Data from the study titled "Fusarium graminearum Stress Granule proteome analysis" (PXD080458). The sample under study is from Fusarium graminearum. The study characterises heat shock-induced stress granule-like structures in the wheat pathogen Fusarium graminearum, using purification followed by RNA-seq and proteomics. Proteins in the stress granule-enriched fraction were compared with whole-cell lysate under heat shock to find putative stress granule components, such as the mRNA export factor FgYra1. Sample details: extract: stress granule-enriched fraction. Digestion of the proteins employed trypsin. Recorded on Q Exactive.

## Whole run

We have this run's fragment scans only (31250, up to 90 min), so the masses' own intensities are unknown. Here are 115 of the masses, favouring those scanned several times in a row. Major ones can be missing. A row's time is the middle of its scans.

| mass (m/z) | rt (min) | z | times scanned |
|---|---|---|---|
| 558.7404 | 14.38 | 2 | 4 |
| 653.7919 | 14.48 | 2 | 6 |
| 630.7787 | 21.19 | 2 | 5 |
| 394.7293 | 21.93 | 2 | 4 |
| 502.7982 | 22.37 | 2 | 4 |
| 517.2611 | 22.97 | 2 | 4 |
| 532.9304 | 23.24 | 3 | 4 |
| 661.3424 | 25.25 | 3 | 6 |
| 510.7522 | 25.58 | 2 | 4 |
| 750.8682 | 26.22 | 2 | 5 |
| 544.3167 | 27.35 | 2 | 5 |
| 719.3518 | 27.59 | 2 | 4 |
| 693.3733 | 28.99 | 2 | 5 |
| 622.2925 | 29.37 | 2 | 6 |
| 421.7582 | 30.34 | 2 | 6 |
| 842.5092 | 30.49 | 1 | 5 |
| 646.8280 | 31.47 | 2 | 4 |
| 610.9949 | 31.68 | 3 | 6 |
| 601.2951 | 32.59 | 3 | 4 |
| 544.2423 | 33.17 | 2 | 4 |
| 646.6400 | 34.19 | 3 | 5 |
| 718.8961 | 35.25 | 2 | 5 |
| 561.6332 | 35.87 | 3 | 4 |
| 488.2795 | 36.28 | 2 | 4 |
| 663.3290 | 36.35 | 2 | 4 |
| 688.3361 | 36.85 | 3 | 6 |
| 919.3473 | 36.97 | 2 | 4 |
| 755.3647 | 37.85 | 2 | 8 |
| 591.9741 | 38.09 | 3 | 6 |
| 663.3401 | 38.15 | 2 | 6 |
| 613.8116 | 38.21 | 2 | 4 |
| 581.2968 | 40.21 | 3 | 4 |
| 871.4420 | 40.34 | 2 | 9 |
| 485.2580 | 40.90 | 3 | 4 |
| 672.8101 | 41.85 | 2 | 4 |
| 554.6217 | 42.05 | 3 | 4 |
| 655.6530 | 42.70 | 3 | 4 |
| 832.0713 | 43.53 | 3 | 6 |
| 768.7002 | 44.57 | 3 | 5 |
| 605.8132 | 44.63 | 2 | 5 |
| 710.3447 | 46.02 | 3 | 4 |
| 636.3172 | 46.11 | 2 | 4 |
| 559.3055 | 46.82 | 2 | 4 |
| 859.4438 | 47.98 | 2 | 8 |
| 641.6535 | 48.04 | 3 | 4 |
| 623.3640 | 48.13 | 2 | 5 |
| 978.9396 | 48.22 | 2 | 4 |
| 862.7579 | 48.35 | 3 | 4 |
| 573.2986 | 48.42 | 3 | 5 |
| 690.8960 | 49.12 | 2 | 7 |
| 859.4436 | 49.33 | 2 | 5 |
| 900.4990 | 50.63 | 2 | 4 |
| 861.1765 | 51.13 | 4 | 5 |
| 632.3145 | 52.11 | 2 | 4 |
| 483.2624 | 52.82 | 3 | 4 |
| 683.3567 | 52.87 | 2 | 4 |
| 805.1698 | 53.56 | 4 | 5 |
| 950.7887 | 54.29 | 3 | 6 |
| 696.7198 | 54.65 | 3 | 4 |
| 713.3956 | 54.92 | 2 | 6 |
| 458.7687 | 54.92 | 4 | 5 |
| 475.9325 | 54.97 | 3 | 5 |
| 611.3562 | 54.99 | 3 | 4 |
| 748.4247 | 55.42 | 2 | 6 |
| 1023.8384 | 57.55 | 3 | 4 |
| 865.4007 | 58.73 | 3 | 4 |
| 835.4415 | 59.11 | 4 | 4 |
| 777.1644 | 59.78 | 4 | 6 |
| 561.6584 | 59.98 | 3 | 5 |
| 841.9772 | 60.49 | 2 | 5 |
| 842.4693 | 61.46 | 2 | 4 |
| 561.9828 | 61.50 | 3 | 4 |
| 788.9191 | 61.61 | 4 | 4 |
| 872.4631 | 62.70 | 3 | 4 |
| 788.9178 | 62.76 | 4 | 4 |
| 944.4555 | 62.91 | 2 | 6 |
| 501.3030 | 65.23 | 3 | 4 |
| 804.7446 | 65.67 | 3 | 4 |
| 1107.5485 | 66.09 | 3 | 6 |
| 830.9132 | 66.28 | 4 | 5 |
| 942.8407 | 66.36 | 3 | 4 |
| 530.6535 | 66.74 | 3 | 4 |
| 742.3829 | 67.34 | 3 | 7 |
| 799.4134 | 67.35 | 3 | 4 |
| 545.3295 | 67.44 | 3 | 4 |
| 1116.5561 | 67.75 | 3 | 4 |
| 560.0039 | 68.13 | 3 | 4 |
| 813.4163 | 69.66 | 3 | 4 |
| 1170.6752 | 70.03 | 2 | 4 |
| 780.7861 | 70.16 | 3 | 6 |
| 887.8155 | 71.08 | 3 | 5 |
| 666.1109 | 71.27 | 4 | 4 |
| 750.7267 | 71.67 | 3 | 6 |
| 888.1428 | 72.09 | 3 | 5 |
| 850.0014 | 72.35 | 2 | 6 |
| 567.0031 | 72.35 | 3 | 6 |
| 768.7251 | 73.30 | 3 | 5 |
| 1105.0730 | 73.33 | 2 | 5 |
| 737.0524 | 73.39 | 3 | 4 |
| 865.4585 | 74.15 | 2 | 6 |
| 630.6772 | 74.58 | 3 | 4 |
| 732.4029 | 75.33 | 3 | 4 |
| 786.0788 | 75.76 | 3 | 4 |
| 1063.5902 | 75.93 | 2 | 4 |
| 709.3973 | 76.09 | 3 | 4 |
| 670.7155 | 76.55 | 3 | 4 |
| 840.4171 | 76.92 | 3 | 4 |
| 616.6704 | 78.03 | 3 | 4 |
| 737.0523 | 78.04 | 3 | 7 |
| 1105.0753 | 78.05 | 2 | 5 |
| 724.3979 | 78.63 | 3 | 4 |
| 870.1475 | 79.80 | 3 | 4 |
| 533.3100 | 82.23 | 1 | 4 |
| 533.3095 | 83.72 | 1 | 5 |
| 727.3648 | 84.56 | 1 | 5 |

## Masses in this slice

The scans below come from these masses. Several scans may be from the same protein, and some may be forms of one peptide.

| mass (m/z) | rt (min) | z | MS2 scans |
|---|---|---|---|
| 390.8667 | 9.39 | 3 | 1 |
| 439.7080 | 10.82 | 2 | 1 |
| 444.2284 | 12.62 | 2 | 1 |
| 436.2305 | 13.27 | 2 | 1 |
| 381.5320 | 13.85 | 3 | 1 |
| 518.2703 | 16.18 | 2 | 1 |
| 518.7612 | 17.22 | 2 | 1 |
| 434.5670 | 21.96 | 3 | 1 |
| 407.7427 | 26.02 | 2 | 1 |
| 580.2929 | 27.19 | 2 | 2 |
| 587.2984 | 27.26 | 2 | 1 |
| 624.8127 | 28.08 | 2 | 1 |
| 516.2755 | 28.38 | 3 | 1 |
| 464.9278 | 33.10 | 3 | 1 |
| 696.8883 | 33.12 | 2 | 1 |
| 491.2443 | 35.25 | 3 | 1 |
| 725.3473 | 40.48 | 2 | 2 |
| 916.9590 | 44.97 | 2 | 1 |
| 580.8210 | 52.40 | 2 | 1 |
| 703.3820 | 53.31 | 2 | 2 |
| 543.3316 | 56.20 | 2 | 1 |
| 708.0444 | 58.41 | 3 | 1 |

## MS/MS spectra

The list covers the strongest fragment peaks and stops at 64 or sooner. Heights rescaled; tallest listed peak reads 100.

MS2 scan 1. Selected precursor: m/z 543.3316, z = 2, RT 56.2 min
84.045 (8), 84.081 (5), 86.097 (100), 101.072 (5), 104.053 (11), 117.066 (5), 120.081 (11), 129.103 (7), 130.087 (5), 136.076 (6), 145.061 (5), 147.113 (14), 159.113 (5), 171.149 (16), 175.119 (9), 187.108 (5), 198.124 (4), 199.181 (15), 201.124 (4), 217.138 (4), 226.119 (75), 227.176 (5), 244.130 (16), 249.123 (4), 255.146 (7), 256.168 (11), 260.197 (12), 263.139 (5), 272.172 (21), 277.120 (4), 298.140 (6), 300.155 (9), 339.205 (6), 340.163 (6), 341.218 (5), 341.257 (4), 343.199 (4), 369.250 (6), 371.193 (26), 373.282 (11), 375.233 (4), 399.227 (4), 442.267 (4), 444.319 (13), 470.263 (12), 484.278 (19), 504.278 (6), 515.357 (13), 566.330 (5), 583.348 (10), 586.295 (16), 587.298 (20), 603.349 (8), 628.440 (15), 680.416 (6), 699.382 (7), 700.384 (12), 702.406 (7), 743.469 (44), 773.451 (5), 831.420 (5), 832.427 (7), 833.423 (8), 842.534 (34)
Peaks accounted for: 147.113 [y1 +K], 260.197 [y2 +I], 373.282 [y3 +L], 444.319 [y4 +A], 515.357 [y5 +A], 628.440 [y6 +I], 743.469 [y7 +D], 842.534 [y8 +V], 145.061 [b2 +GS], 244.130 [b3 +V], 343.199 [b4 +V], 129.103 [y1-H2O], 130.087 [y1-NH3], 226.119 [b3-H2O], 117.066 [a2], 159.113 [int SV-CO], 187.108 [int SV], 199.181 [int LI-CO], 227.176 [int LI], 256.168 [int IAA], 300.155 [int DIA], 369.250 [int IAAL], 371.193 [int DIAA], 399.227 [int VDIA], 84.081 [immonium K-NH3], 86.097 [immonium L/I]
Peptide: GSVVDIAALIK (confidence 99%)

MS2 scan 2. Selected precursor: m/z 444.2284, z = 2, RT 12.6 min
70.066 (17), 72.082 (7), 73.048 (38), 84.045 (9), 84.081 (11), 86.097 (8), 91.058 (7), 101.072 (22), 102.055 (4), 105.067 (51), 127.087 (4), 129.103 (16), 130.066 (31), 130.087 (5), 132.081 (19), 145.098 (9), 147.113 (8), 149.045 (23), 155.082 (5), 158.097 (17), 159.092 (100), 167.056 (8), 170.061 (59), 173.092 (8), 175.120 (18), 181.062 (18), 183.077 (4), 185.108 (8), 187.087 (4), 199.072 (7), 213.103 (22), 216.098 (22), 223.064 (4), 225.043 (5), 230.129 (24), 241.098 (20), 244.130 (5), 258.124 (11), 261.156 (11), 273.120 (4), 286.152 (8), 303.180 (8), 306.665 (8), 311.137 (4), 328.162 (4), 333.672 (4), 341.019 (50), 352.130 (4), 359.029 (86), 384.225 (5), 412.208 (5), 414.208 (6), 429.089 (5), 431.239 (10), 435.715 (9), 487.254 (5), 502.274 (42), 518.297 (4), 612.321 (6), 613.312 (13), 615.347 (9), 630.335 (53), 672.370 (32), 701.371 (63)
Peaks accounted for: 175.120 [y1 +R], 303.180 [y2 +Q], 431.239 [y3 +Q], 502.274 [y4 +A], 630.335 [y5 +Q], 701.371 [y6 +A], 258.124 [b2 +WA], 286.152 [y2-NH3], 414.208 [y3-NH3], 613.312 [y5-NH3], 230.129 [a2], 435.715 [p-NH3^2], 328.162 [int QAQ], 84.045 [immonium Q-NH3], 101.072 [immonium Q], 159.092 [immonium W]
Peptide: WAQAQQR (confidence 99%)

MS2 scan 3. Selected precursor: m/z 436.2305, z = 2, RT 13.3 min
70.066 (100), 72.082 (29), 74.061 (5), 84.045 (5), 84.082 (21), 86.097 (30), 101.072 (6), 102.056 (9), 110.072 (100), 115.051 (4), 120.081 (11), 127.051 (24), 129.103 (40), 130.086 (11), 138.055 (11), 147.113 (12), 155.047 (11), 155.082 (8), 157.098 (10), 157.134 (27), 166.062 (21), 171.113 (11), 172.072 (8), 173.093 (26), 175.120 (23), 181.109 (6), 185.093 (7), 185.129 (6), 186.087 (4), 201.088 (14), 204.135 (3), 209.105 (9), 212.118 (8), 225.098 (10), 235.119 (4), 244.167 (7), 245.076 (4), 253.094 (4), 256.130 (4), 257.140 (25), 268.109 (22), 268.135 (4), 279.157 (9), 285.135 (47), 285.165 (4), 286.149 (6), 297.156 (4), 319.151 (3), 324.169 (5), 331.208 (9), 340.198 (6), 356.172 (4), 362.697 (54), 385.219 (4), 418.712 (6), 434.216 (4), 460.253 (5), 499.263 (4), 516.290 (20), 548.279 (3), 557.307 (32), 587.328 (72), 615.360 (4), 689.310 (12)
Peaks accounted for: 175.120 [y1 +R], 516.290 [y4 +NVQ], 587.328 [y5 +A], 362.697 [y6^2 +H], 285.135 [b2 +FH], 356.172 [b3 +A], 286.149 [y2-NH3], 385.219 [y3-NH3], 499.263 [y4-NH3], 257.140 [a2], 72.082 [immonium V], 84.045 [immonium Q-NH3], 101.072 [immonium Q], 110.072 [immonium H], 120.081 [immonium F]
Peptide: FHANVQR (confidence 99%)

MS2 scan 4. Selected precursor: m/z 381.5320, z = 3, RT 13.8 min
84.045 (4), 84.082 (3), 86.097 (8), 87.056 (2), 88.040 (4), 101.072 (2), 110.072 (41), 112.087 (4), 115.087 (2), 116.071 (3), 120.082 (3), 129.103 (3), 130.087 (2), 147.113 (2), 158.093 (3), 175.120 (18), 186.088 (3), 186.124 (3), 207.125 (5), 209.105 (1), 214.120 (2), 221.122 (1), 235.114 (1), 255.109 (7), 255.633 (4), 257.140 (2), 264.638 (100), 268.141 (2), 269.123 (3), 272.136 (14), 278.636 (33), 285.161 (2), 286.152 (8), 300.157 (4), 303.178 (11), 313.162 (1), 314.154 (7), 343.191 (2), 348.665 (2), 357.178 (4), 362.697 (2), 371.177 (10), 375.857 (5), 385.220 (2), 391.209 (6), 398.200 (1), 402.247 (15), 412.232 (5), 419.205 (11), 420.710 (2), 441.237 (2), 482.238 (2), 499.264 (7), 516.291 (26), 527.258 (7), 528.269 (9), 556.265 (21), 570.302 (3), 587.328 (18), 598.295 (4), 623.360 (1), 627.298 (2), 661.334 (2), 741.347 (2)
Compared with scan 3, the neutral mass is about 271.13 Da heavier. Recurring here: that scan's y1, y4, y5 and y6^2. Shifted by that mass: scan 3's b2 to 556.265 (b4 here), b3 to 627.298 (b5 here).
Peaks accounted for: 175.120 [y1 +R], 303.178 [y2 +Q], 402.247 [y3 +V], 516.291 [y4 +N], 587.328 [y5 +A], 362.697 [y6^2 +H], 343.191 [y8^3 +RF], 272.136 [b2 +DR], 419.205 [b3 +F], 556.265 [b4 +H], 278.636 [b4^2], 627.298 [b5 +A], 314.154 [b5^2], 741.347 [b6 +N], 371.177 [b6^2], 420.710 [b7^2 +V], 158.093 [y1-NH3], 286.152 [y2-NH3], 385.220 [y3-NH3], 499.264 [y4-NH3], 570.302 [y5-NH3], 255.109 [b2-NH3], 88.040 [a1], 391.209 [a3], 528.269 [a4], 375.857 [p-NH3^3], 186.088 [int AN], 186.124 [int NV-CO], 209.105 [int HA], 214.120 [int NV], 441.237 [int RFH], 84.045 [immonium Q-NH3], 87.056 [immonium N], 101.072 [immonium Q], 110.072 [immonium H], 112.087 [immonium R-NH3], 120.082 [immonium F]
Peptide: DRFHANVQR (confidence 99%)

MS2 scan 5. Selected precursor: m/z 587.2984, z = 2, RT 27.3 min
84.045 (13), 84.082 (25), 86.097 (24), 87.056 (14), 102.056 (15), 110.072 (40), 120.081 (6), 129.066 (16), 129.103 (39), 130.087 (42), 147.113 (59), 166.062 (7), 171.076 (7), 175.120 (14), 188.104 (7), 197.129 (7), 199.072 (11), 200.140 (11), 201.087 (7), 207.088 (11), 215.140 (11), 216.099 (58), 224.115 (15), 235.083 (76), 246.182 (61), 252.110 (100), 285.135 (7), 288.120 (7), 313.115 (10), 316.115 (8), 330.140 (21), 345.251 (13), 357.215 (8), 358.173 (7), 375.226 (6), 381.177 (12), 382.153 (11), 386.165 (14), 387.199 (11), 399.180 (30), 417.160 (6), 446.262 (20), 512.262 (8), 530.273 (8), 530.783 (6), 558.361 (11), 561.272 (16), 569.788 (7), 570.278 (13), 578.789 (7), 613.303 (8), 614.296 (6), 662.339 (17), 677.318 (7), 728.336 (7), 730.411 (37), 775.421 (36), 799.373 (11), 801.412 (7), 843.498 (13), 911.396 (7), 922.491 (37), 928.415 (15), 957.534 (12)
Peaks accounted for: 147.113 [y1 +K], 246.182 [y2 +V], 375.226 [y3 +E], 446.262 [y4 +A], 662.339 [y6 +TD], 775.421 [y7 +L], 922.491 [y8 +F], 530.273 [y9^2 +H], 252.110 [b2 +NH], 399.180 [b3 +F], 512.262 [b4 +L], 613.303 [b5 +T], 728.336 [b6 +D], 799.373 [b7 +A], 928.415 [b8 +E], 129.103 [y1-H2O], 130.087 [y1-NH3], 357.215 [y3-H2O], 235.083 [b2-NH3], 382.153 [b3-NH3], 911.396 [b8-NH3], 87.056 [a1], 224.115 [a2], 578.789 [p-NH3^2], 197.129 [int LT-H2O], 201.087 [int AE], 215.140 [int LT], 285.135 [int HF], 288.120 [int TDA], 316.115 [int DAE], 417.160 [int TDAE], 84.045 [immonium E-H2O], 84.082 [immonium K-NH3], 86.097 [immonium L/I], 102.056 [immonium E], 110.072 [immonium H], 120.081 [immonium F]
Peptide: NHFLTDAEVK (confidence 99%)

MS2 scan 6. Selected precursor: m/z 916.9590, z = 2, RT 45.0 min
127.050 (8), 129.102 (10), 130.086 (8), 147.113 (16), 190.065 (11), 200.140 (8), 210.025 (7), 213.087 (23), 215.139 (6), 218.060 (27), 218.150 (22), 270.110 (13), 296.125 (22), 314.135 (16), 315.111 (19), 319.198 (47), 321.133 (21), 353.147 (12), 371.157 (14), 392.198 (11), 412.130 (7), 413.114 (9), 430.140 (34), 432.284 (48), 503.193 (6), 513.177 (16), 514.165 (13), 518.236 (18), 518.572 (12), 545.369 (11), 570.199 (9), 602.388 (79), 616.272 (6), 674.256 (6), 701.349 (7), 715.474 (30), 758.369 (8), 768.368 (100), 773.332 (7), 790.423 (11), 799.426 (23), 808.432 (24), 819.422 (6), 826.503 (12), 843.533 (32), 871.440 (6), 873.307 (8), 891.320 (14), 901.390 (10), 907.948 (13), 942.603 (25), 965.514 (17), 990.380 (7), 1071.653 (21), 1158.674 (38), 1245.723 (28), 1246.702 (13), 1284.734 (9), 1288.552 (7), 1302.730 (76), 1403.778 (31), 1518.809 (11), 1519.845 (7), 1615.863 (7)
Peaks accounted for: 147.113 [y1 +K], 218.150 [y2 +A], 319.198 [y3 +T], 432.284 [y4 +L], 545.369 [y5 +I], 602.388 [y6 +G], 715.474 [y7 +I], 843.533 [y8 +Q], 942.603 [y9 +V], 1071.653 [y10 +E], 1158.674 [y11 +S], 1302.730 [y13 +GS], 1403.778 [y14 +T], 1518.809 [y15 +D], 1615.863 [y16 +P], 808.432 [y16^2], 218.060 [b2 +C[Carbamidomethyl]G], 315.111 [b3 +P], 430.140 [b4 +D], 891.320 [b9], 990.380 [b10 +V], 1288.552 [b13 +QIG], 129.102 [y1-H2O], 130.086 [y1-NH3], 200.140 [y2-H2O], 826.503 [y8-NH3], 1284.734 [y13-H2O], 799.426 [y16-H2O^2], 412.130 [b4-H2O], 513.177 [b5-H2O], 570.199 [b6-H2O], 873.307 [b9-H2O], 190.065 [a2], 907.948 [p-H2O^2], 213.087 [int PD], 215.139 [int LT], 270.110 [int GPD], 296.125 [int PDT-H2O], 314.135 [int PDT], 371.157 [int GPDT]
Peptide: C[Carbamidomethyl]GPDTGSSEVQIGILTAK (confidence 99%)

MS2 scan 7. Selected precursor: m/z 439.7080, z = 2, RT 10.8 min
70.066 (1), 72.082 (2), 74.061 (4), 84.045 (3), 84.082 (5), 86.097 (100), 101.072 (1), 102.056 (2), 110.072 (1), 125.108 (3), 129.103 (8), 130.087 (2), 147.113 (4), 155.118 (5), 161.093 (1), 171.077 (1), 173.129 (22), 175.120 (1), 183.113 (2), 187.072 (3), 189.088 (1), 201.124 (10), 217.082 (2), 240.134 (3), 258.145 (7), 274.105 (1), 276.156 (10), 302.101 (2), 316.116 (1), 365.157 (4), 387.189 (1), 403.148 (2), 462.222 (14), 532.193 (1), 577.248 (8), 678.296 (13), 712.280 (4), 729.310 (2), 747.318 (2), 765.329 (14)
Peaks accounted for: 147.113 [y1 +K], 276.156 [y2 +E], 462.222 [y4 +GE], 577.248 [y5 +D], 678.296 [y6 +T], 765.329 [y7 +S], 201.124 [b2 +LS], 129.103 [y1-H2O], 130.087 [y1-NH3], 258.145 [y2-H2O], 387.189 [y3-H2O], 747.318 [y7-H2O], 183.113 [b2-H2O], 173.129 [a2], 161.093 [int ST-CO], 171.077 [int ST-H2O], 187.072 [int GE], 189.088 [int ST], 217.082 [int TD], 274.105 [int TDG], 302.101 [int DGE], 316.116 [int GEE], 403.148 [int TDGE], 74.061 [immonium T], 84.045 [immonium E-H2O], 84.082 [immonium K-NH3], 86.097 [immonium L/I], 102.056 [immonium E]
Peptide: LSTDGEEK (confidence 99%)

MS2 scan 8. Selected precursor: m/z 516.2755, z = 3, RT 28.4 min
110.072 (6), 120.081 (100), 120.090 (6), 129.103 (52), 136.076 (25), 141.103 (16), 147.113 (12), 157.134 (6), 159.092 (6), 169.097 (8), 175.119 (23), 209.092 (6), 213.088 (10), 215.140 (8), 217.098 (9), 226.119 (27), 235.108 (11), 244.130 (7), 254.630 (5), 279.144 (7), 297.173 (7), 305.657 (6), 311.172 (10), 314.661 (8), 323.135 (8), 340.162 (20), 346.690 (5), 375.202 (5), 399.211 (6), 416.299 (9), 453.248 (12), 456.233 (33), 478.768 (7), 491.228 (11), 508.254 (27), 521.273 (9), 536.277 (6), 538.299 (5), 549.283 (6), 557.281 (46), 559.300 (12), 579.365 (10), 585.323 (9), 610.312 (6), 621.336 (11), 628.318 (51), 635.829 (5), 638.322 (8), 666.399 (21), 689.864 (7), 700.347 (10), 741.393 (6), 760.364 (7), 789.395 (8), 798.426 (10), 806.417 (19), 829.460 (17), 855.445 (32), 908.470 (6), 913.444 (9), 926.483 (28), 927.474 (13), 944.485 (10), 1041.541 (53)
Peaks accounted for: 175.119 [y1 +R], 399.211 [y3 +SH], 456.233 [y4 +G], 557.281 [y5 +T], 279.144 [y5^2], 628.318 [y6 +A], 314.661 [y6^2], 798.426 [y8 +GL], 855.445 [y9 +G], 926.483 [y10 +A], 689.864 [y14^2], 169.097 [b2 +PA], 508.254 [b5 +PQN], 621.336 [b6 +I], 806.417 [b9 +AGG], 610.312 [y6-H2O], 305.657 [y6-H2O^2], 908.470 [y10-H2O], 491.228 [b5-NH3], 789.395 [b9-NH3], 141.103 [a2], 340.162 [int PQN], 453.248 [int PQNI], 110.072 [immonium H]
Peptide: PAPQNIAGGLATGSHR (confidence 99%)

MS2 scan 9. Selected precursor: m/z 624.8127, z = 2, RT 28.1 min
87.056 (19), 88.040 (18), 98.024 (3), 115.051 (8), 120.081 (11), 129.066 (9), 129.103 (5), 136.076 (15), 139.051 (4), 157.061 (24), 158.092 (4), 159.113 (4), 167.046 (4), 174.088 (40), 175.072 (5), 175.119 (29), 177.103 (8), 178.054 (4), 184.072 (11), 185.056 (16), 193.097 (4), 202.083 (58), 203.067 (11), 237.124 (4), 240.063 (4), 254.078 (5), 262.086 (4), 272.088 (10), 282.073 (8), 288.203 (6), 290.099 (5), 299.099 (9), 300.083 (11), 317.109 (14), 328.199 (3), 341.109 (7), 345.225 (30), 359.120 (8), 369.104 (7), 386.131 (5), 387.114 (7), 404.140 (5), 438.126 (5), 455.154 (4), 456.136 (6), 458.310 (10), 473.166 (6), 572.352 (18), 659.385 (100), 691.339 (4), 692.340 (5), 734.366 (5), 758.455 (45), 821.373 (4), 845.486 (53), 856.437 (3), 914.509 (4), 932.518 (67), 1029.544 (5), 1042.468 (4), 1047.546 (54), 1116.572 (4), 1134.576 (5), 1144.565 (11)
Peaks accounted for: 175.119 [y1 +R], 288.203 [y2 +I], 345.225 [y3 +G], 458.310 [y4 +I], 572.352 [y5 +N], 659.385 [y6 +S], 758.455 [y7 +V], 845.486 [y8 +S], 932.518 [y9 +S], 1047.546 [y10 +D], 1134.576 [y11 +S], 202.083 [b2 +NS], 317.109 [b3 +D], 404.140 [b4 +S], 158.092 [y1-NH3], 328.199 [y3-NH3], 914.509 [y9-H2O], 1029.544 [y10-H2O], 1116.572 [y11-H2O], 184.072 [b2-H2O], 185.056 [b2-NH3], 299.099 [b3-H2O], 300.083 [b3-NH3], 386.131 [b4-H2O], 387.114 [b4-NH3], 473.166 [b5-H2O], 87.056 [a1], 174.088 [a2], 157.061 [int SS-H2O], 175.072 [int SS], 203.067 [int SD], 272.088 [int SDS-H2O], 290.099 [int SDS], 88.040 [immonium D]
Peptide: NSDSSVSNIGIR (confidence 99%)

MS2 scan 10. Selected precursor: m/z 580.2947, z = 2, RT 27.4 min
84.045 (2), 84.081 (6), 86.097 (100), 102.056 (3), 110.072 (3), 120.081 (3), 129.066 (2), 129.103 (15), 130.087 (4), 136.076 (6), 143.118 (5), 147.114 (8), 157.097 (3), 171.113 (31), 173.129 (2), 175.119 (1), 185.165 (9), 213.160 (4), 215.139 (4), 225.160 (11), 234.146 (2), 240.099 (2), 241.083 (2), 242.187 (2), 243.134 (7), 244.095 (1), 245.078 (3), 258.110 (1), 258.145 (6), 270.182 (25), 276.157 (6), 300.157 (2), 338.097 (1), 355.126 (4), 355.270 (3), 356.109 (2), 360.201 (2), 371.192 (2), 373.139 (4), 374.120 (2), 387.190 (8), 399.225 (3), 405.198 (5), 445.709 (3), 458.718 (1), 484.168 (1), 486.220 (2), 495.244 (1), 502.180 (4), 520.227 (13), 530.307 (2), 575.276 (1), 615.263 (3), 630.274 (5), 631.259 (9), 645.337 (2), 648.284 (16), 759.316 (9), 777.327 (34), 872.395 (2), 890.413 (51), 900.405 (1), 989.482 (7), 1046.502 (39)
Peaks accounted for: 147.114 [y1 +K], 276.157 [y2 +E], 405.198 [y3 +E], 520.227 [y4 +D], 648.284 [y5 +Q], 777.327 [y6 +E], 890.413 [y7 +L], 445.709 [y7^2], 989.482 [y8 +V], 495.244 [y8^2], 1046.502 [y9 +G], 171.113 [b2 +IG], 270.182 [b3 +V], 129.103 [y1-H2O], 130.087 [y1-NH3], 258.145 [y2-H2O], 387.190 [y3-H2O], 630.274 [y5-H2O], 631.259 [y5-NH3], 759.316 [y6-H2O], 872.395 [y7-H2O], 143.118 [a2], 242.187 [a3], 157.097 [int GV], 185.165 [int VL-CO], 213.160 [int VL], 215.139 [int LE-CO], 240.099 [int EQ-H2O], 243.134 [int LE], 244.095 [int QD], 245.078 [int DE], 258.110 [int EQ], 355.126 [int EQD-H2O], 356.109 [int DEE-H2O], 371.192 [int LEQ], 373.139 [int EQD], 374.120 [int DEE], 399.225 [int GVLE], 486.220 [int LEQD], 502.180 [int EQDE], 84.045 [immonium E-H2O], 84.081 [immonium K-NH3], 86.097 [immonium L/I], 102.056 [immonium E]
Peptide: IGVLEQDEEK (confidence 99%)

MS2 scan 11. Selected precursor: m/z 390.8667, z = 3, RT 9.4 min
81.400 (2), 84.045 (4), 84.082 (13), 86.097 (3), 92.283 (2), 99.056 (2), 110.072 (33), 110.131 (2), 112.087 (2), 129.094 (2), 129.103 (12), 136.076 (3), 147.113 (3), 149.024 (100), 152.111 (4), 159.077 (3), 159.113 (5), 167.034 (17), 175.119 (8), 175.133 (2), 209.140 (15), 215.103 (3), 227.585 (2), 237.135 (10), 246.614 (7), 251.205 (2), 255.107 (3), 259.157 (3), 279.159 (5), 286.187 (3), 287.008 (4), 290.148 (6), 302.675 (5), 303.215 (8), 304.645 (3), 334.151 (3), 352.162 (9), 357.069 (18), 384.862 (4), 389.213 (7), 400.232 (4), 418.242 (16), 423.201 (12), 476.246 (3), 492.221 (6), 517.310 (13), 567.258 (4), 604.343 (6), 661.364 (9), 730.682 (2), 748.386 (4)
Peaks accounted for: 147.113 [y1 +K], 303.215 [y2 +R], 152.111 [y2^2], 418.242 [y3 +D], 517.310 [y4 +V], 259.157 [y4^2], 604.343 [y5 +S], 302.675 [y5^2], 661.364 [y6 +G], 237.135 [b2 +HV], 352.162 [b3 +D], 423.201 [b4 +A], 567.258 [b6 +SG], 129.103 [y1-H2O], 286.187 [y2-NH3], 400.232 [y3-H2O], 334.151 [b3-H2O], 492.221 [b5-H2O], 246.614 [b5-H2O^2], 209.140 [a2], 384.862 [p-H2O^3], 159.077 [int AS], 215.103 [int VD], 84.082 [immonium K-NH3], 110.072 [immonium H], 112.087 [immonium R-NH3]
Peptide: HVDASGSVDRK (confidence 99%)

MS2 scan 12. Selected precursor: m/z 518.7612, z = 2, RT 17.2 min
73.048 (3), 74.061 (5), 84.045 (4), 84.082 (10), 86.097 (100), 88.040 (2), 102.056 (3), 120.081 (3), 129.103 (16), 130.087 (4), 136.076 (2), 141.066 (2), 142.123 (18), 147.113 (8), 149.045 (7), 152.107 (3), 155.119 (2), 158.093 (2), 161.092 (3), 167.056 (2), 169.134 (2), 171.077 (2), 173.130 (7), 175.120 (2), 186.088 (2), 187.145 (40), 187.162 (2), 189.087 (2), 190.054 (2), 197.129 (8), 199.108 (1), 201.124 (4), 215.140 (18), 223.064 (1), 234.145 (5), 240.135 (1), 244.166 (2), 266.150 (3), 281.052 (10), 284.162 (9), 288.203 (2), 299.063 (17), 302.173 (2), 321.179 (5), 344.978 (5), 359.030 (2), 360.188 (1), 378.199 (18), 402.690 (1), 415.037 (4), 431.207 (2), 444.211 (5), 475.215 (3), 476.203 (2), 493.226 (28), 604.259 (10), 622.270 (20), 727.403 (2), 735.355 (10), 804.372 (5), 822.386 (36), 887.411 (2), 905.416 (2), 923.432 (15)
Peaks accounted for: 147.113 [y1 +K], 234.145 [y2 +S], 321.179 [y3 +S], 378.199 [y4 +G], 493.226 [y5 +N[Deamidated]], 622.270 [y6 +E], 735.355 [y7 +L], 822.386 [y8 +S], 923.432 [y9 +T], 215.140 [b2 +IT], 302.173 [b3 +S], 129.103 [y1-H2O], 130.087 [y1-NH3], 360.188 [y4-H2O], 475.215 [y5-H2O], 476.203 [y5-NH3], 604.259 [y6-H2O], 804.372 [y8-H2O], 402.690 [y8-H2O^2], 905.416 [y9-H2O], 197.129 [b2-H2O], 284.162 [b3-H2O], 187.145 [a2], 161.092 [int TS-CO], 171.077 [int TS-H2O], 173.130 [int SL-CO], 189.087 [int TS], 201.124 [int SL], 74.061 [immonium T], 84.045 [immonium E-H2O], 84.082 [immonium K-NH3], 86.097 [immonium L/I], 102.056 [immonium E]
Peptide: ITSLEN[Deamidated]GSSK (confidence 99%)

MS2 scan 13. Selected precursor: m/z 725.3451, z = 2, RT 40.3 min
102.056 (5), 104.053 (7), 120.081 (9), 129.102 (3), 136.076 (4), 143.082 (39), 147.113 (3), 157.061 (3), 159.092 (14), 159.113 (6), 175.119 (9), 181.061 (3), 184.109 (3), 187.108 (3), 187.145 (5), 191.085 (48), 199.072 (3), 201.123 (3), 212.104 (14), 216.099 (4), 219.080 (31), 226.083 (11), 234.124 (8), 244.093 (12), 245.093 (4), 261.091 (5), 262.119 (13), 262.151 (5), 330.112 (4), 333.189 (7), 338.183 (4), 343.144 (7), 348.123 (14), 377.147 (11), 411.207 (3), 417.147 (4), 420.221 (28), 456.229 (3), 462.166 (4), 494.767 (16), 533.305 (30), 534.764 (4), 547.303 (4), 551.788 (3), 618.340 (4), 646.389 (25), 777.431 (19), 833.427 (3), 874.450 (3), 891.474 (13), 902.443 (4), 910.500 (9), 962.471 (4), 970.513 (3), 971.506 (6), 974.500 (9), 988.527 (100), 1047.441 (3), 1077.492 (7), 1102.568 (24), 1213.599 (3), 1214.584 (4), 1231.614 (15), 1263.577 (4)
Peaks accounted for: 175.119 [y1 +R], 547.303 [y5], 618.340 [y6 +A], 833.427 [y8 +NT], 962.471 [y9 +E], 1077.492 [y10 +D], 1263.577 [y11 +W], 187.108 [b2 +SV], 159.113 [a2], 102.056 [immonium E], 104.053 [immonium M], 159.092 [immonium W]
Peptide: SVWDENTAAVMAR (confidence 90%)

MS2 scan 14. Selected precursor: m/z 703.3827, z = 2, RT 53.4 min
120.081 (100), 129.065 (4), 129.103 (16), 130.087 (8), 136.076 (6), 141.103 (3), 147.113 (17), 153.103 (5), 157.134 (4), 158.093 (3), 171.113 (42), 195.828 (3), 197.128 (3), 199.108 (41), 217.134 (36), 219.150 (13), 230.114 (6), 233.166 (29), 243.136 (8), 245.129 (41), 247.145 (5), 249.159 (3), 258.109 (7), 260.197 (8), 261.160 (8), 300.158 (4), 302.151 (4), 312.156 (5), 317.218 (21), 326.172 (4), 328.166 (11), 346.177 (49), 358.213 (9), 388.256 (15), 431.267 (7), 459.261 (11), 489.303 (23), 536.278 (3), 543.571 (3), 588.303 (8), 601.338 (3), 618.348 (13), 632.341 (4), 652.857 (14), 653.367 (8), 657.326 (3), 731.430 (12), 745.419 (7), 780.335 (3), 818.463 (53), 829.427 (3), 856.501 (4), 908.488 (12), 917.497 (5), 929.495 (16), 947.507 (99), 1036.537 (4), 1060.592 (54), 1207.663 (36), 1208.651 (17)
Peaks accounted for: 147.113 [y1 +K], 260.197 [y2 +L], 317.218 [y3 +G], 388.256 [y4 +A], 489.303 [y5 +T], 618.348 [y6 +E], 731.430 [y7 +L], 818.463 [y8 +S], 947.507 [y9 +E], 1060.592 [y10 +I], 1207.663 [y11 +F], 652.857 [y12^2 +P], 199.108 [b2 +TP], 346.177 [b3 +F], 459.261 [b4 +I], 588.303 [b5 +E], 129.103 [y1-H2O], 130.087 [y1-NH3], 929.495 [y9-H2O], 328.166 [b3-H2O], 657.326 [b6-H2O], 171.113 [a2], 431.267 [a4], 129.065 [int AG], 217.134 [int PF-CO], 230.114 [int TAG], 233.166 [int FI-CO], 243.136 [int IE], 245.129 [int PF], 261.160 [int FI], 358.213 [int PFI], 120.081 [immonium F]
Peptide: TPFIESLETAGLK (confidence 99%)

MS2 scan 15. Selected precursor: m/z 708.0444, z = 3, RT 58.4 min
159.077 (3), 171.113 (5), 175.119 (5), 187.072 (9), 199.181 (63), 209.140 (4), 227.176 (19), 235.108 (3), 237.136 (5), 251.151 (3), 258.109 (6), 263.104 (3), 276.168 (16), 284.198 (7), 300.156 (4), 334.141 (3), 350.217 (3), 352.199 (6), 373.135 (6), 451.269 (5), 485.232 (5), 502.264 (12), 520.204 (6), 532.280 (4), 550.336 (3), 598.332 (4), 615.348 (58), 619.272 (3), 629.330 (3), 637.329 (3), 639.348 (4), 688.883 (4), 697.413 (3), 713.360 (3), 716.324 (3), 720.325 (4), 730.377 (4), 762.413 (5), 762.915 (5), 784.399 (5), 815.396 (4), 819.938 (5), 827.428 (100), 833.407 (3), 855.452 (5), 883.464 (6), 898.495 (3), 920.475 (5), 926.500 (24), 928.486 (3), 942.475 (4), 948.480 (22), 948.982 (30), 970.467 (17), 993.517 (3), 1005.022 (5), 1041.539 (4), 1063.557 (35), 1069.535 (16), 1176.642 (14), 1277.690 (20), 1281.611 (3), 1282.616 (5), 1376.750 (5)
Peaks accounted for: 175.119 [y1 +R], 276.168 [y2 +T], 502.264 [y4 +PE], 615.348 [y5 +L], 730.377 [y6 +D], 827.428 [y7 +P], 926.500 [y8 +V], 1063.557 [y9 +H], 532.280 [y9^2], 1176.642 [y10 +L], 1277.690 [y11 +T], 639.348 [y11^2], 1376.750 [y12 +V], 688.883 [y12^2], 762.413 [y13^2 +F], 819.938 [y14^2 +D], 855.452 [y15^2 +A], 948.480 [y17^2 +GE], 1005.022 [y18^2 +L], 227.176 [b2 +LL], 284.198 [b3 +G], 485.232 [y4-NH3], 928.486 [b9-H2O], 199.181 [a2], 159.077 [int GE-CO], 171.113 [int LG], 187.072 [int GE], 209.140 [int HV-CO], 235.108 [int DF-CO], 237.136 [int HV], 251.151 [int LH], 258.109 [int GEA], 263.104 [int DF], 300.156 [int LGE], 334.141 [int ADF], 350.217 [int LHV], 352.199 [int TLH], 373.135 [int GEAD], 451.269 [int VTLH], 762.915 [y13^2+i], 948.982 [y17^2+i]
Peptide: LLGEADFVTLHVPDLPETR (confidence 99%)

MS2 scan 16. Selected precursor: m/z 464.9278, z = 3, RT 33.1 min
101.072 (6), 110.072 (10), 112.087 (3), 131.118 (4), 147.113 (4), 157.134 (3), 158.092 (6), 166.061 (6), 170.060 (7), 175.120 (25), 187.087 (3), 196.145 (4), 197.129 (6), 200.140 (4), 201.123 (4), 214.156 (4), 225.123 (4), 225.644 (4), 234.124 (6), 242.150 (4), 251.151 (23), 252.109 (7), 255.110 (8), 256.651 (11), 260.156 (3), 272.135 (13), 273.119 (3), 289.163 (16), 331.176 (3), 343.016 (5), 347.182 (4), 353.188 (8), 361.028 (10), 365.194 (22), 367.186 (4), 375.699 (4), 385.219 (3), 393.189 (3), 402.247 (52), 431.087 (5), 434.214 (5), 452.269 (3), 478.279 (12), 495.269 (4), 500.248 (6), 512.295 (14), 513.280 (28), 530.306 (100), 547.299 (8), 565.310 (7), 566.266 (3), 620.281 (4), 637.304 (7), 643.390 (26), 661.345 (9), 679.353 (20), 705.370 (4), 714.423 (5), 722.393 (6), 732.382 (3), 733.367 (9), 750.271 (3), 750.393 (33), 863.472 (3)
Peaks accounted for: 175.120 [y1 +R], 289.163 [y2 +N], 402.247 [y3 +I], 530.306 [y4 +Q], 643.390 [y5 +L], 714.423 [y6 +A], 251.151 [b2 +IH], 365.194 [b3 +N], 478.279 [b4 +L], 565.310 [b5 +S], 679.353 [b6 +N], 750.393 [b7 +A], 375.699 [b7^2], 863.472 [b8 +L], 158.092 [y1-NH3], 272.135 [y2-NH3], 385.219 [y3-NH3], 512.295 [y4-H2O], 513.280 [y4-NH3], 347.182 [b3-H2O], 547.299 [b5-H2O], 661.345 [b6-H2O], 331.176 [b6-H2O^2], 732.382 [b7-H2O], 733.367 [b7-NH3], 367.186 [b7-NH3^2], 722.393 [a7], 201.123 [int LS], 214.156 [int LQ-CO], 242.150 [int LQ], 252.109 [int HN], 255.110 [int SNA-H2O], 273.119 [int SNA], 101.072 [immonium Q], 110.072 [immonium H], 112.087 [immonium R-NH3]
Peptide: IHNLSNALQINR (confidence 99%)

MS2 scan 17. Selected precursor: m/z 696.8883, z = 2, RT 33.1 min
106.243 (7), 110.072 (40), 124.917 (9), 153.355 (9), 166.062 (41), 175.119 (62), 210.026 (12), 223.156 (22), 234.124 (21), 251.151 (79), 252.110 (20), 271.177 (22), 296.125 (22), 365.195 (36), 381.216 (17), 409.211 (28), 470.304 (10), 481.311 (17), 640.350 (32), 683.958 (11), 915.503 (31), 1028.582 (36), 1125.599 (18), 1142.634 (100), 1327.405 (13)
Same neutral mass as scan 16, at another charge and at about the same time. Shared peaks include that scan's b2, b3 and y1.
Peaks accounted for: 175.119 [y1 +R], 915.503 [y8], 1028.582 [y9 +L], 1142.634 [y10 +N], 640.350 [y11^2 +H], 251.151 [b2 +IH], 365.195 [b3 +N], 1125.599 [y10-NH3], 223.156 [a2], 252.110 [int HN], 110.072 [immonium H]
Peptide: IHNLSNALQINR (confidence 90%)

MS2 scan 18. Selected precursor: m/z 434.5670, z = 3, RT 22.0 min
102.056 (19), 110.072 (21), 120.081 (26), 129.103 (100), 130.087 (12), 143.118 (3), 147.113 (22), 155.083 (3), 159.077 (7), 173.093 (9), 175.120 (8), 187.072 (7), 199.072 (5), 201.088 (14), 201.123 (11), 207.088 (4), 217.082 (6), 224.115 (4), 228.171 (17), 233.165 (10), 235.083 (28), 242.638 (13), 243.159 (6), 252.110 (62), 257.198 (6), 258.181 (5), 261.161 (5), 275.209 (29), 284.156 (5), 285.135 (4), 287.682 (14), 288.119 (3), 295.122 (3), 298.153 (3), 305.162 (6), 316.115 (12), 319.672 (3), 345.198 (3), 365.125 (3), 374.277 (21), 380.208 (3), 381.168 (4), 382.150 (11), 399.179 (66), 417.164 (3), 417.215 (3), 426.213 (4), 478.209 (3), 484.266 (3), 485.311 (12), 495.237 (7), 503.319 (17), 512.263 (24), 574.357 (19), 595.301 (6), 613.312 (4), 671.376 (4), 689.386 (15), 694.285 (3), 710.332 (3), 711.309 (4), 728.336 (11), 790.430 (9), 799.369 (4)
Against scan 5, the neutral mass is about 128.10 Da heavier. The peaks in common include scan 5's b2, b3, b4, b5, b6, b7 and y1. Shifted by that mass: scan 5's y2 to 374.277 (y3 here), y3 to 503.319 (y4 here), y4 to 574.357 (y5 here), y6 to 790.430 (y7 here).
Peaks accounted for: 147.113 [y1 +K], 275.209 [y2 +K], 374.277 [y3 +V], 503.319 [y4 +E], 574.357 [y5 +A], 287.682 [y5^2], 689.386 [y6 +D], 345.198 [y6^2], 790.430 [y7 +T], 252.110 [b2 +NH], 399.179 [b3 +F], 512.263 [b4 +L], 613.312 [b5 +T], 728.336 [b6 +D], 799.369 [b7 +A], 129.103 [y1-H2O], 130.087 [y1-NH3], 257.198 [y2-H2O], 258.181 [y2-NH3], 485.311 [y4-H2O], 243.159 [y4-H2O^2], 671.376 [y6-H2O], 235.083 [b2-NH3], 381.168 [b3-H2O], 382.150 [b3-NH3], 495.237 [b4-NH3], 595.301 [b5-H2O], 298.153 [b5-H2O^2], 710.332 [b6-H2O], 711.309 [b6-NH3], 224.115 [a2], 484.266 [a4], 159.077 [int DA-CO], 173.093 [int AE-CO], 187.072 [int DA], 199.072 [int TD-H2O], 201.088 [int AE], 217.082 [int TD], 228.171 [int VK], 233.165 [int FL-CO], 261.161 [int FL], 285.135 [int HF], 288.119 [int TDA], 316.115 [int DAE], 417.164 [int TDAE], 102.056 [immonium E], 110.072 [immonium H], 120.081 [immonium F]
Peptide: NHFLTDAEVKK (confidence 99%)

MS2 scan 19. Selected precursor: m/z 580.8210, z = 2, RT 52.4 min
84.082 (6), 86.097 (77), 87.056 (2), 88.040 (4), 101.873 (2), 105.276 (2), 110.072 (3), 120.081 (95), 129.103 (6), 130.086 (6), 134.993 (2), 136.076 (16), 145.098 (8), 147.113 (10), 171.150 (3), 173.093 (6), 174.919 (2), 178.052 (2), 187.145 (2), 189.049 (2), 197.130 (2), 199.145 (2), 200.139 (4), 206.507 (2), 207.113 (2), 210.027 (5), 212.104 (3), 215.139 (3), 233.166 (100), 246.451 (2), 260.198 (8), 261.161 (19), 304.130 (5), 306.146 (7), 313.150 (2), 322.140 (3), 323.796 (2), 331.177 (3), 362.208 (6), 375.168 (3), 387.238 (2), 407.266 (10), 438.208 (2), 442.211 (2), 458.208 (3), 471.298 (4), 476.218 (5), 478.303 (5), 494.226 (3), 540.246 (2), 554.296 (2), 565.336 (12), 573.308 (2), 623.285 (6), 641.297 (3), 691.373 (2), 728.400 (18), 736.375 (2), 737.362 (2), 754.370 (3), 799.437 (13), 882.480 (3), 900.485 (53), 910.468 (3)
Peaks accounted for: 147.113 [y1 +K], 260.198 [y2 +L], 407.266 [y3 +F], 478.303 [y4 +A], 565.336 [y5 +S], 728.400 [y6 +Y], 799.437 [y7 +A], 900.485 [y8 +T], 261.161 [b2 +FI], 362.208 [b3 +T], 129.103 [y1-H2O], 130.086 [y1-NH3], 882.480 [y8-H2O], 736.375 [b7-H2O], 233.166 [a2], 145.098 [int TA-CO], 173.093 [int TA], 187.145 [int IT-CO], 197.130 [int IT-H2O], 215.139 [int IT], 304.130 [int AYS-H2O], 306.146 [int SAF], 322.140 [int AYS], 84.082 [immonium K-NH3], 86.097 [immonium L/I], 120.081 [immonium F], 136.076 [immonium Y]
Peptide: FITAYSAFLK (confidence 99%)

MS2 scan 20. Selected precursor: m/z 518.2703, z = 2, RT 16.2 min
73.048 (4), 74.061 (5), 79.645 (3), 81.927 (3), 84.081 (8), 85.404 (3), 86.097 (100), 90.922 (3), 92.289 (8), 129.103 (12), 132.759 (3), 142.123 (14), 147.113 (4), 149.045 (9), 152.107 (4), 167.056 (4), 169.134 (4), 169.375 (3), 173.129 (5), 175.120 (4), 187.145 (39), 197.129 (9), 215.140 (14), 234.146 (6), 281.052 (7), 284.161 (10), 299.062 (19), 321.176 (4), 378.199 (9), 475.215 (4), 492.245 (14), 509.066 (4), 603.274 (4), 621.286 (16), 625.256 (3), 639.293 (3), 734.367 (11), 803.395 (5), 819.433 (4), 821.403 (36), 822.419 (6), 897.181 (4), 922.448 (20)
Compared with scan 12, this peptide measures about 0.98 Da lighter. Shared peaks include scan 12's b2, y1, y2, y3 and y4. Shifted by that mass: that scan's y5 to 492.245, y6 to 621.286, y7 to 734.367, y8 to 821.403, y9 to 922.448.
Peaks accounted for: 147.113 [y1 +K], 234.146 [y2 +S], 321.176 [y3 +S], 378.199 [y4 +G], 492.245 [y5 +N], 621.286 [y6 +E], 734.367 [y7 +L], 821.403 [y8 +S], 922.448 [y9 +T], 215.140 [b2 +IT], 129.103 [y1-H2O], 475.215 [y5-NH3], 603.274 [y6-H2O], 803.395 [y8-H2O], 197.129 [b2-H2O], 284.161 [b3-H2O], 187.145 [a2], 74.061 [immonium T], 84.081 [immonium K-NH3], 86.097 [immonium L/I]
Peptide: ITSLENGSSK (confidence 99%)

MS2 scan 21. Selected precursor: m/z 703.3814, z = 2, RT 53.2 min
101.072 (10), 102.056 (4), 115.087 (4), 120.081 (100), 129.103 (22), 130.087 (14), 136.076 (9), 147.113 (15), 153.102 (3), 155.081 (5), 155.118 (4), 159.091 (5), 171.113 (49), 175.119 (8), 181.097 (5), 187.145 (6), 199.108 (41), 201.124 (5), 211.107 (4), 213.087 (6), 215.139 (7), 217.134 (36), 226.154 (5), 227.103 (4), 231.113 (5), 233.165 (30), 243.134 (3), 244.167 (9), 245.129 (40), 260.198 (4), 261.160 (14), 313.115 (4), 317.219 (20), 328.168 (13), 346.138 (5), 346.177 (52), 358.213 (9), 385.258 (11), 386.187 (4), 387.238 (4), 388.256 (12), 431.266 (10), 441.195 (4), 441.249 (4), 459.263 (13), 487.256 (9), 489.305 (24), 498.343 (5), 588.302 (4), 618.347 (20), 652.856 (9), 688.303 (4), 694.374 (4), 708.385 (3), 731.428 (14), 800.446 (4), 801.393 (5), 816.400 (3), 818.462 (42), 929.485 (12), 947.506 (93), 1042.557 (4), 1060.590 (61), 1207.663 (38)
Same precursor as scan 14 and at about the same time. The peaks in common include that scan's y5, y6, y7, y8, y9, y10, y11 and y12^2.
Peaks accounted for: 147.113 [y1 +K], 260.198 [y2 +L], 317.219 [y3 +G], 388.256 [y4 +A], 489.305 [y5 +T], 618.347 [y6 +E], 731.428 [y7 +L], 818.462 [y8 +S], 947.506 [y9 +E], 1060.590 [y10 +I], 1207.663 [y11 +F], 652.856 [y12^2 +P], 199.108 [b2 +TP], 346.177 [b3 +F], 459.263 [b4 +I], 588.302 [b5 +E], 129.103 [y1-H2O], 130.087 [y1-NH3], 800.446 [y8-H2O], 181.097 [b2-H2O], 328.168 [b3-H2O], 441.249 [b4-H2O], 171.113 [a2], 431.266 [a4], 694.374 [p-H2O^2], 201.124 [int SL], 215.139 [int IE-CO], 217.134 [int PF-CO], 233.165 [int FI-CO], 243.134 [int IE], 245.129 [int PF], 261.160 [int FI], 358.213 [int PFI], 487.256 [int PFIE], 102.056 [immonium E], 120.081 [immonium F]
Peptide: TPFIESLETAGLK (confidence 99%)

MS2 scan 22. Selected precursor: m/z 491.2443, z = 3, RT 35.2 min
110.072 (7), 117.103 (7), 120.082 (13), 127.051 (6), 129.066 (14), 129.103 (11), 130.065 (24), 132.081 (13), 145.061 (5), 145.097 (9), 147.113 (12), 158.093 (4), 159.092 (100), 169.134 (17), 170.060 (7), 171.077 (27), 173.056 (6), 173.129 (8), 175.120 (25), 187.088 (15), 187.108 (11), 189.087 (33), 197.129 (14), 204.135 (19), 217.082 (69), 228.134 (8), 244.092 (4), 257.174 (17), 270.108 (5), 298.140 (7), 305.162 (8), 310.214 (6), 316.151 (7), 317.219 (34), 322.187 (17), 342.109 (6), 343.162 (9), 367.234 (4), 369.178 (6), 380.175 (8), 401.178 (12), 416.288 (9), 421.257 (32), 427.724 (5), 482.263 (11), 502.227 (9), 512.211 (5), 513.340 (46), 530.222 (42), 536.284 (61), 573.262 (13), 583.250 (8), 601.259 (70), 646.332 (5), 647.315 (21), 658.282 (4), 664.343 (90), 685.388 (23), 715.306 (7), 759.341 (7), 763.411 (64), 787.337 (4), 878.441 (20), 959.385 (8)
Peaks accounted for: 147.113 [y1 +K], 204.135 [y2 +G], 317.219 [y3 +L], 416.288 [y4 +V], 513.340 [y5 +P], 257.174 [y5^2], 685.388 [y7 +GD], 401.178 [b3 +ERD], 530.222 [b4 +E], 601.259 [b5 +A], 787.337 [b6 +W], 959.385 [b8 +GD], 129.103 [y1-H2O], 187.108 [y2-NH3], 427.724 [y8-NH3^2], 512.211 [b4-H2O], 583.250 [b5-H2O], 502.227 [a4], 573.262 [a5], 759.341 [a6], 145.061 [int GD-CO], 169.134 [int PV-CO], 173.056 [int GD], 197.129 [int PV], 270.108 [int GDP], 310.214 [int PVL], 367.234 [int PVLG], 369.178 [int GDPV], 159.092 [immonium W]
Peptide: ERDEAWGDPVLGK (confidence 99%)
Looks chimeric with: TDVQDVFR/2 at m/z 490.25, with 175.120 [y1], 217.082 [b2], 316.151 [b3], 322.187 [y2], 421.257 [y3], 536.284 [y4], 664.343 [y5], 763.411 [y6], 878.441 [y7]

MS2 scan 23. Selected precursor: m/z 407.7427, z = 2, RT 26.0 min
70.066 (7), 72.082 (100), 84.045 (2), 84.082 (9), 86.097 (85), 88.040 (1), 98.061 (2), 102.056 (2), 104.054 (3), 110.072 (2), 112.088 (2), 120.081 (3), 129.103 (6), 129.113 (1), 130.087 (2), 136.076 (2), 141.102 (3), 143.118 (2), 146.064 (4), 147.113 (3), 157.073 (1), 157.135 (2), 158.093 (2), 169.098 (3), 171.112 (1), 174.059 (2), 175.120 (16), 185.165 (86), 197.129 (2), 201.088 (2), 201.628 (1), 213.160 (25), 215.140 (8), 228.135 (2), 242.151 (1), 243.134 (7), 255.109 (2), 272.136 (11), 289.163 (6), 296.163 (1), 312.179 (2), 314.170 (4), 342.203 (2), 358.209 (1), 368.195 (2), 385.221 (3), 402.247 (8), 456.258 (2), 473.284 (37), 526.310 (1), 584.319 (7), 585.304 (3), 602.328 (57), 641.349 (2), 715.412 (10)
Peaks accounted for: 175.120 [y1 +R], 289.163 [y2 +N], 402.247 [y3 +L], 473.284 [y4 +A], 602.328 [y5 +E], 715.412 [y6 +L], 358.209 [y6^2], 213.160 [b2 +VL], 342.203 [b3 +E], 158.093 [y1-NH3], 272.136 [y2-NH3], 385.221 [y3-NH3], 456.258 [y4-NH3], 584.319 [y5-H2O], 585.304 [y5-NH3], 185.165 [a2], 201.088 [int EA], 215.140 [int LE-CO], 228.135 [int LN], 243.134 [int LE], 296.163 [int LEA-H2O], 314.170 [int LEA], 72.082 [immonium V], 84.045 [immonium E-H2O], 86.097 [immonium L/I], 102.056 [immonium E], 112.088 [immonium R-NH3], 129.113 [immonium R]
Peptide: VLEALNR (confidence 99%)

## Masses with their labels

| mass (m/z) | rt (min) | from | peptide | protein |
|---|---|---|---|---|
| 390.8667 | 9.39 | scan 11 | HVDASGSVDRK | Uncharacterized protein (A0A2H3H0X6) |
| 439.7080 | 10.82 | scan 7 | LSTDGEEK | Ribosomal protein S15 (A0A2H3HJT3) |
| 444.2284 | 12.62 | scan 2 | WAQAQQR | Ribosomal protein S15 (A0A2H3HJT3) |
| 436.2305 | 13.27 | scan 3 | FHANVQR | Ribosomal protein S15 (A0A2H3HJT3) |
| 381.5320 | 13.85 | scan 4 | DRFHANVQR | Ribosomal protein S15 (A0A2H3HJT3) |
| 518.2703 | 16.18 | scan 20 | ITSLENGSSK | Ribosomal protein S15 (A0A2H3HJT3) |
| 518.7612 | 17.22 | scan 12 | ITSLEN[Deamidated]GSSK | Ribosomal protein S15 (A0A2H3HJT3) |
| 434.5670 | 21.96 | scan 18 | NHFLTDAEVKK | Ribosomal protein S15 (A0A2H3HJT3) |
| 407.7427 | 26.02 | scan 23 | VLEALNR | Ribosomal protein S15 (A0A2H3HJT3) |
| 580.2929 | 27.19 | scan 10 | IGVLEQDEEK | Uncharacterized protein (A0A2H3H0X6) |
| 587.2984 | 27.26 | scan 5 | NHFLTDAEVK | Ribosomal protein S15 (A0A2H3HJT3) |
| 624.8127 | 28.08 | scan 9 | NSDSSVSNIGIR | Ribosomal protein S15 (A0A2H3HJT3) |
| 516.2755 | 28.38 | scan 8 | PAPQNIAGGLATGSHR | 2-oxoglutarate reductase (A0A2H3HEG3) |
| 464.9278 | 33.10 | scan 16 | IHNLSNALQINR | Ribosomal protein S15 (A0A2H3HJT3) |
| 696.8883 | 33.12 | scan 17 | IHNLSNALQINR | Ribosomal protein S15 (A0A2H3HJT3) |
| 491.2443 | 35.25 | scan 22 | ERDEAWGDPVLGK | Ribosomal protein S15 (A0A2H3HJT3) |
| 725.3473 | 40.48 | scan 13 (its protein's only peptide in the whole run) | SVWDENTAAVMAR | Large ribosomal subunit protein mL38 (A0A2H3H695) (rests on one peptide) |
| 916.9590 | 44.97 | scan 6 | C[Carbamidomethyl]GPDTGSSEVQIGILTAK | Ribosomal protein S15 (A0A2H3HJT3) |
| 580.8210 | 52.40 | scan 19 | FITAYSAFLK | Uncharacterized protein (A0A2H3H0X6) |
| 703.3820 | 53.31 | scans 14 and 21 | TPFIESLETAGLK | Ribosomal protein S15 (A0A2H3HJT3) |
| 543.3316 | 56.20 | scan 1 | GSVVDIAALIK | 2-oxoglutarate reductase (A0A2H3HEG3) |
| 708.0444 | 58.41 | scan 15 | LLGEADFVTLHVPDLPETR | 2-oxoglutarate reductase (A0A2H3HEG3) |

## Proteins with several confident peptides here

- Scans 1, 8 and 15: 3 peptides of 2-oxoglutarate reductase (FUG_LOCUS343220, A0A2H3HEG3, Gibberella zeae). These scans cover residues 3-18, 251-269 and 292-302 of its 472 residues.
- Scans 2, 3, 4, 5, 6, 7, 9, 12, 14, 16, 17, 18, 20, 21, 22 and 23: 13 peptides of Ribosomal protein S15 (FUG_LOCUS562327, A0A2H3HJT3, Gibberella zeae). These scans cover residues 54-60, 74-86, 88-123, 162-187, 207-214 and 218-247 of its 302 residues.
- Scans 10, 11 and 19: 3 peptides of Uncharacterized protein (FUG_LOCUS477552, A0A2H3H0X6, Gibberella zeae). These scans cover residues 15-24, 93-103 and 111-120 of its 150 residues.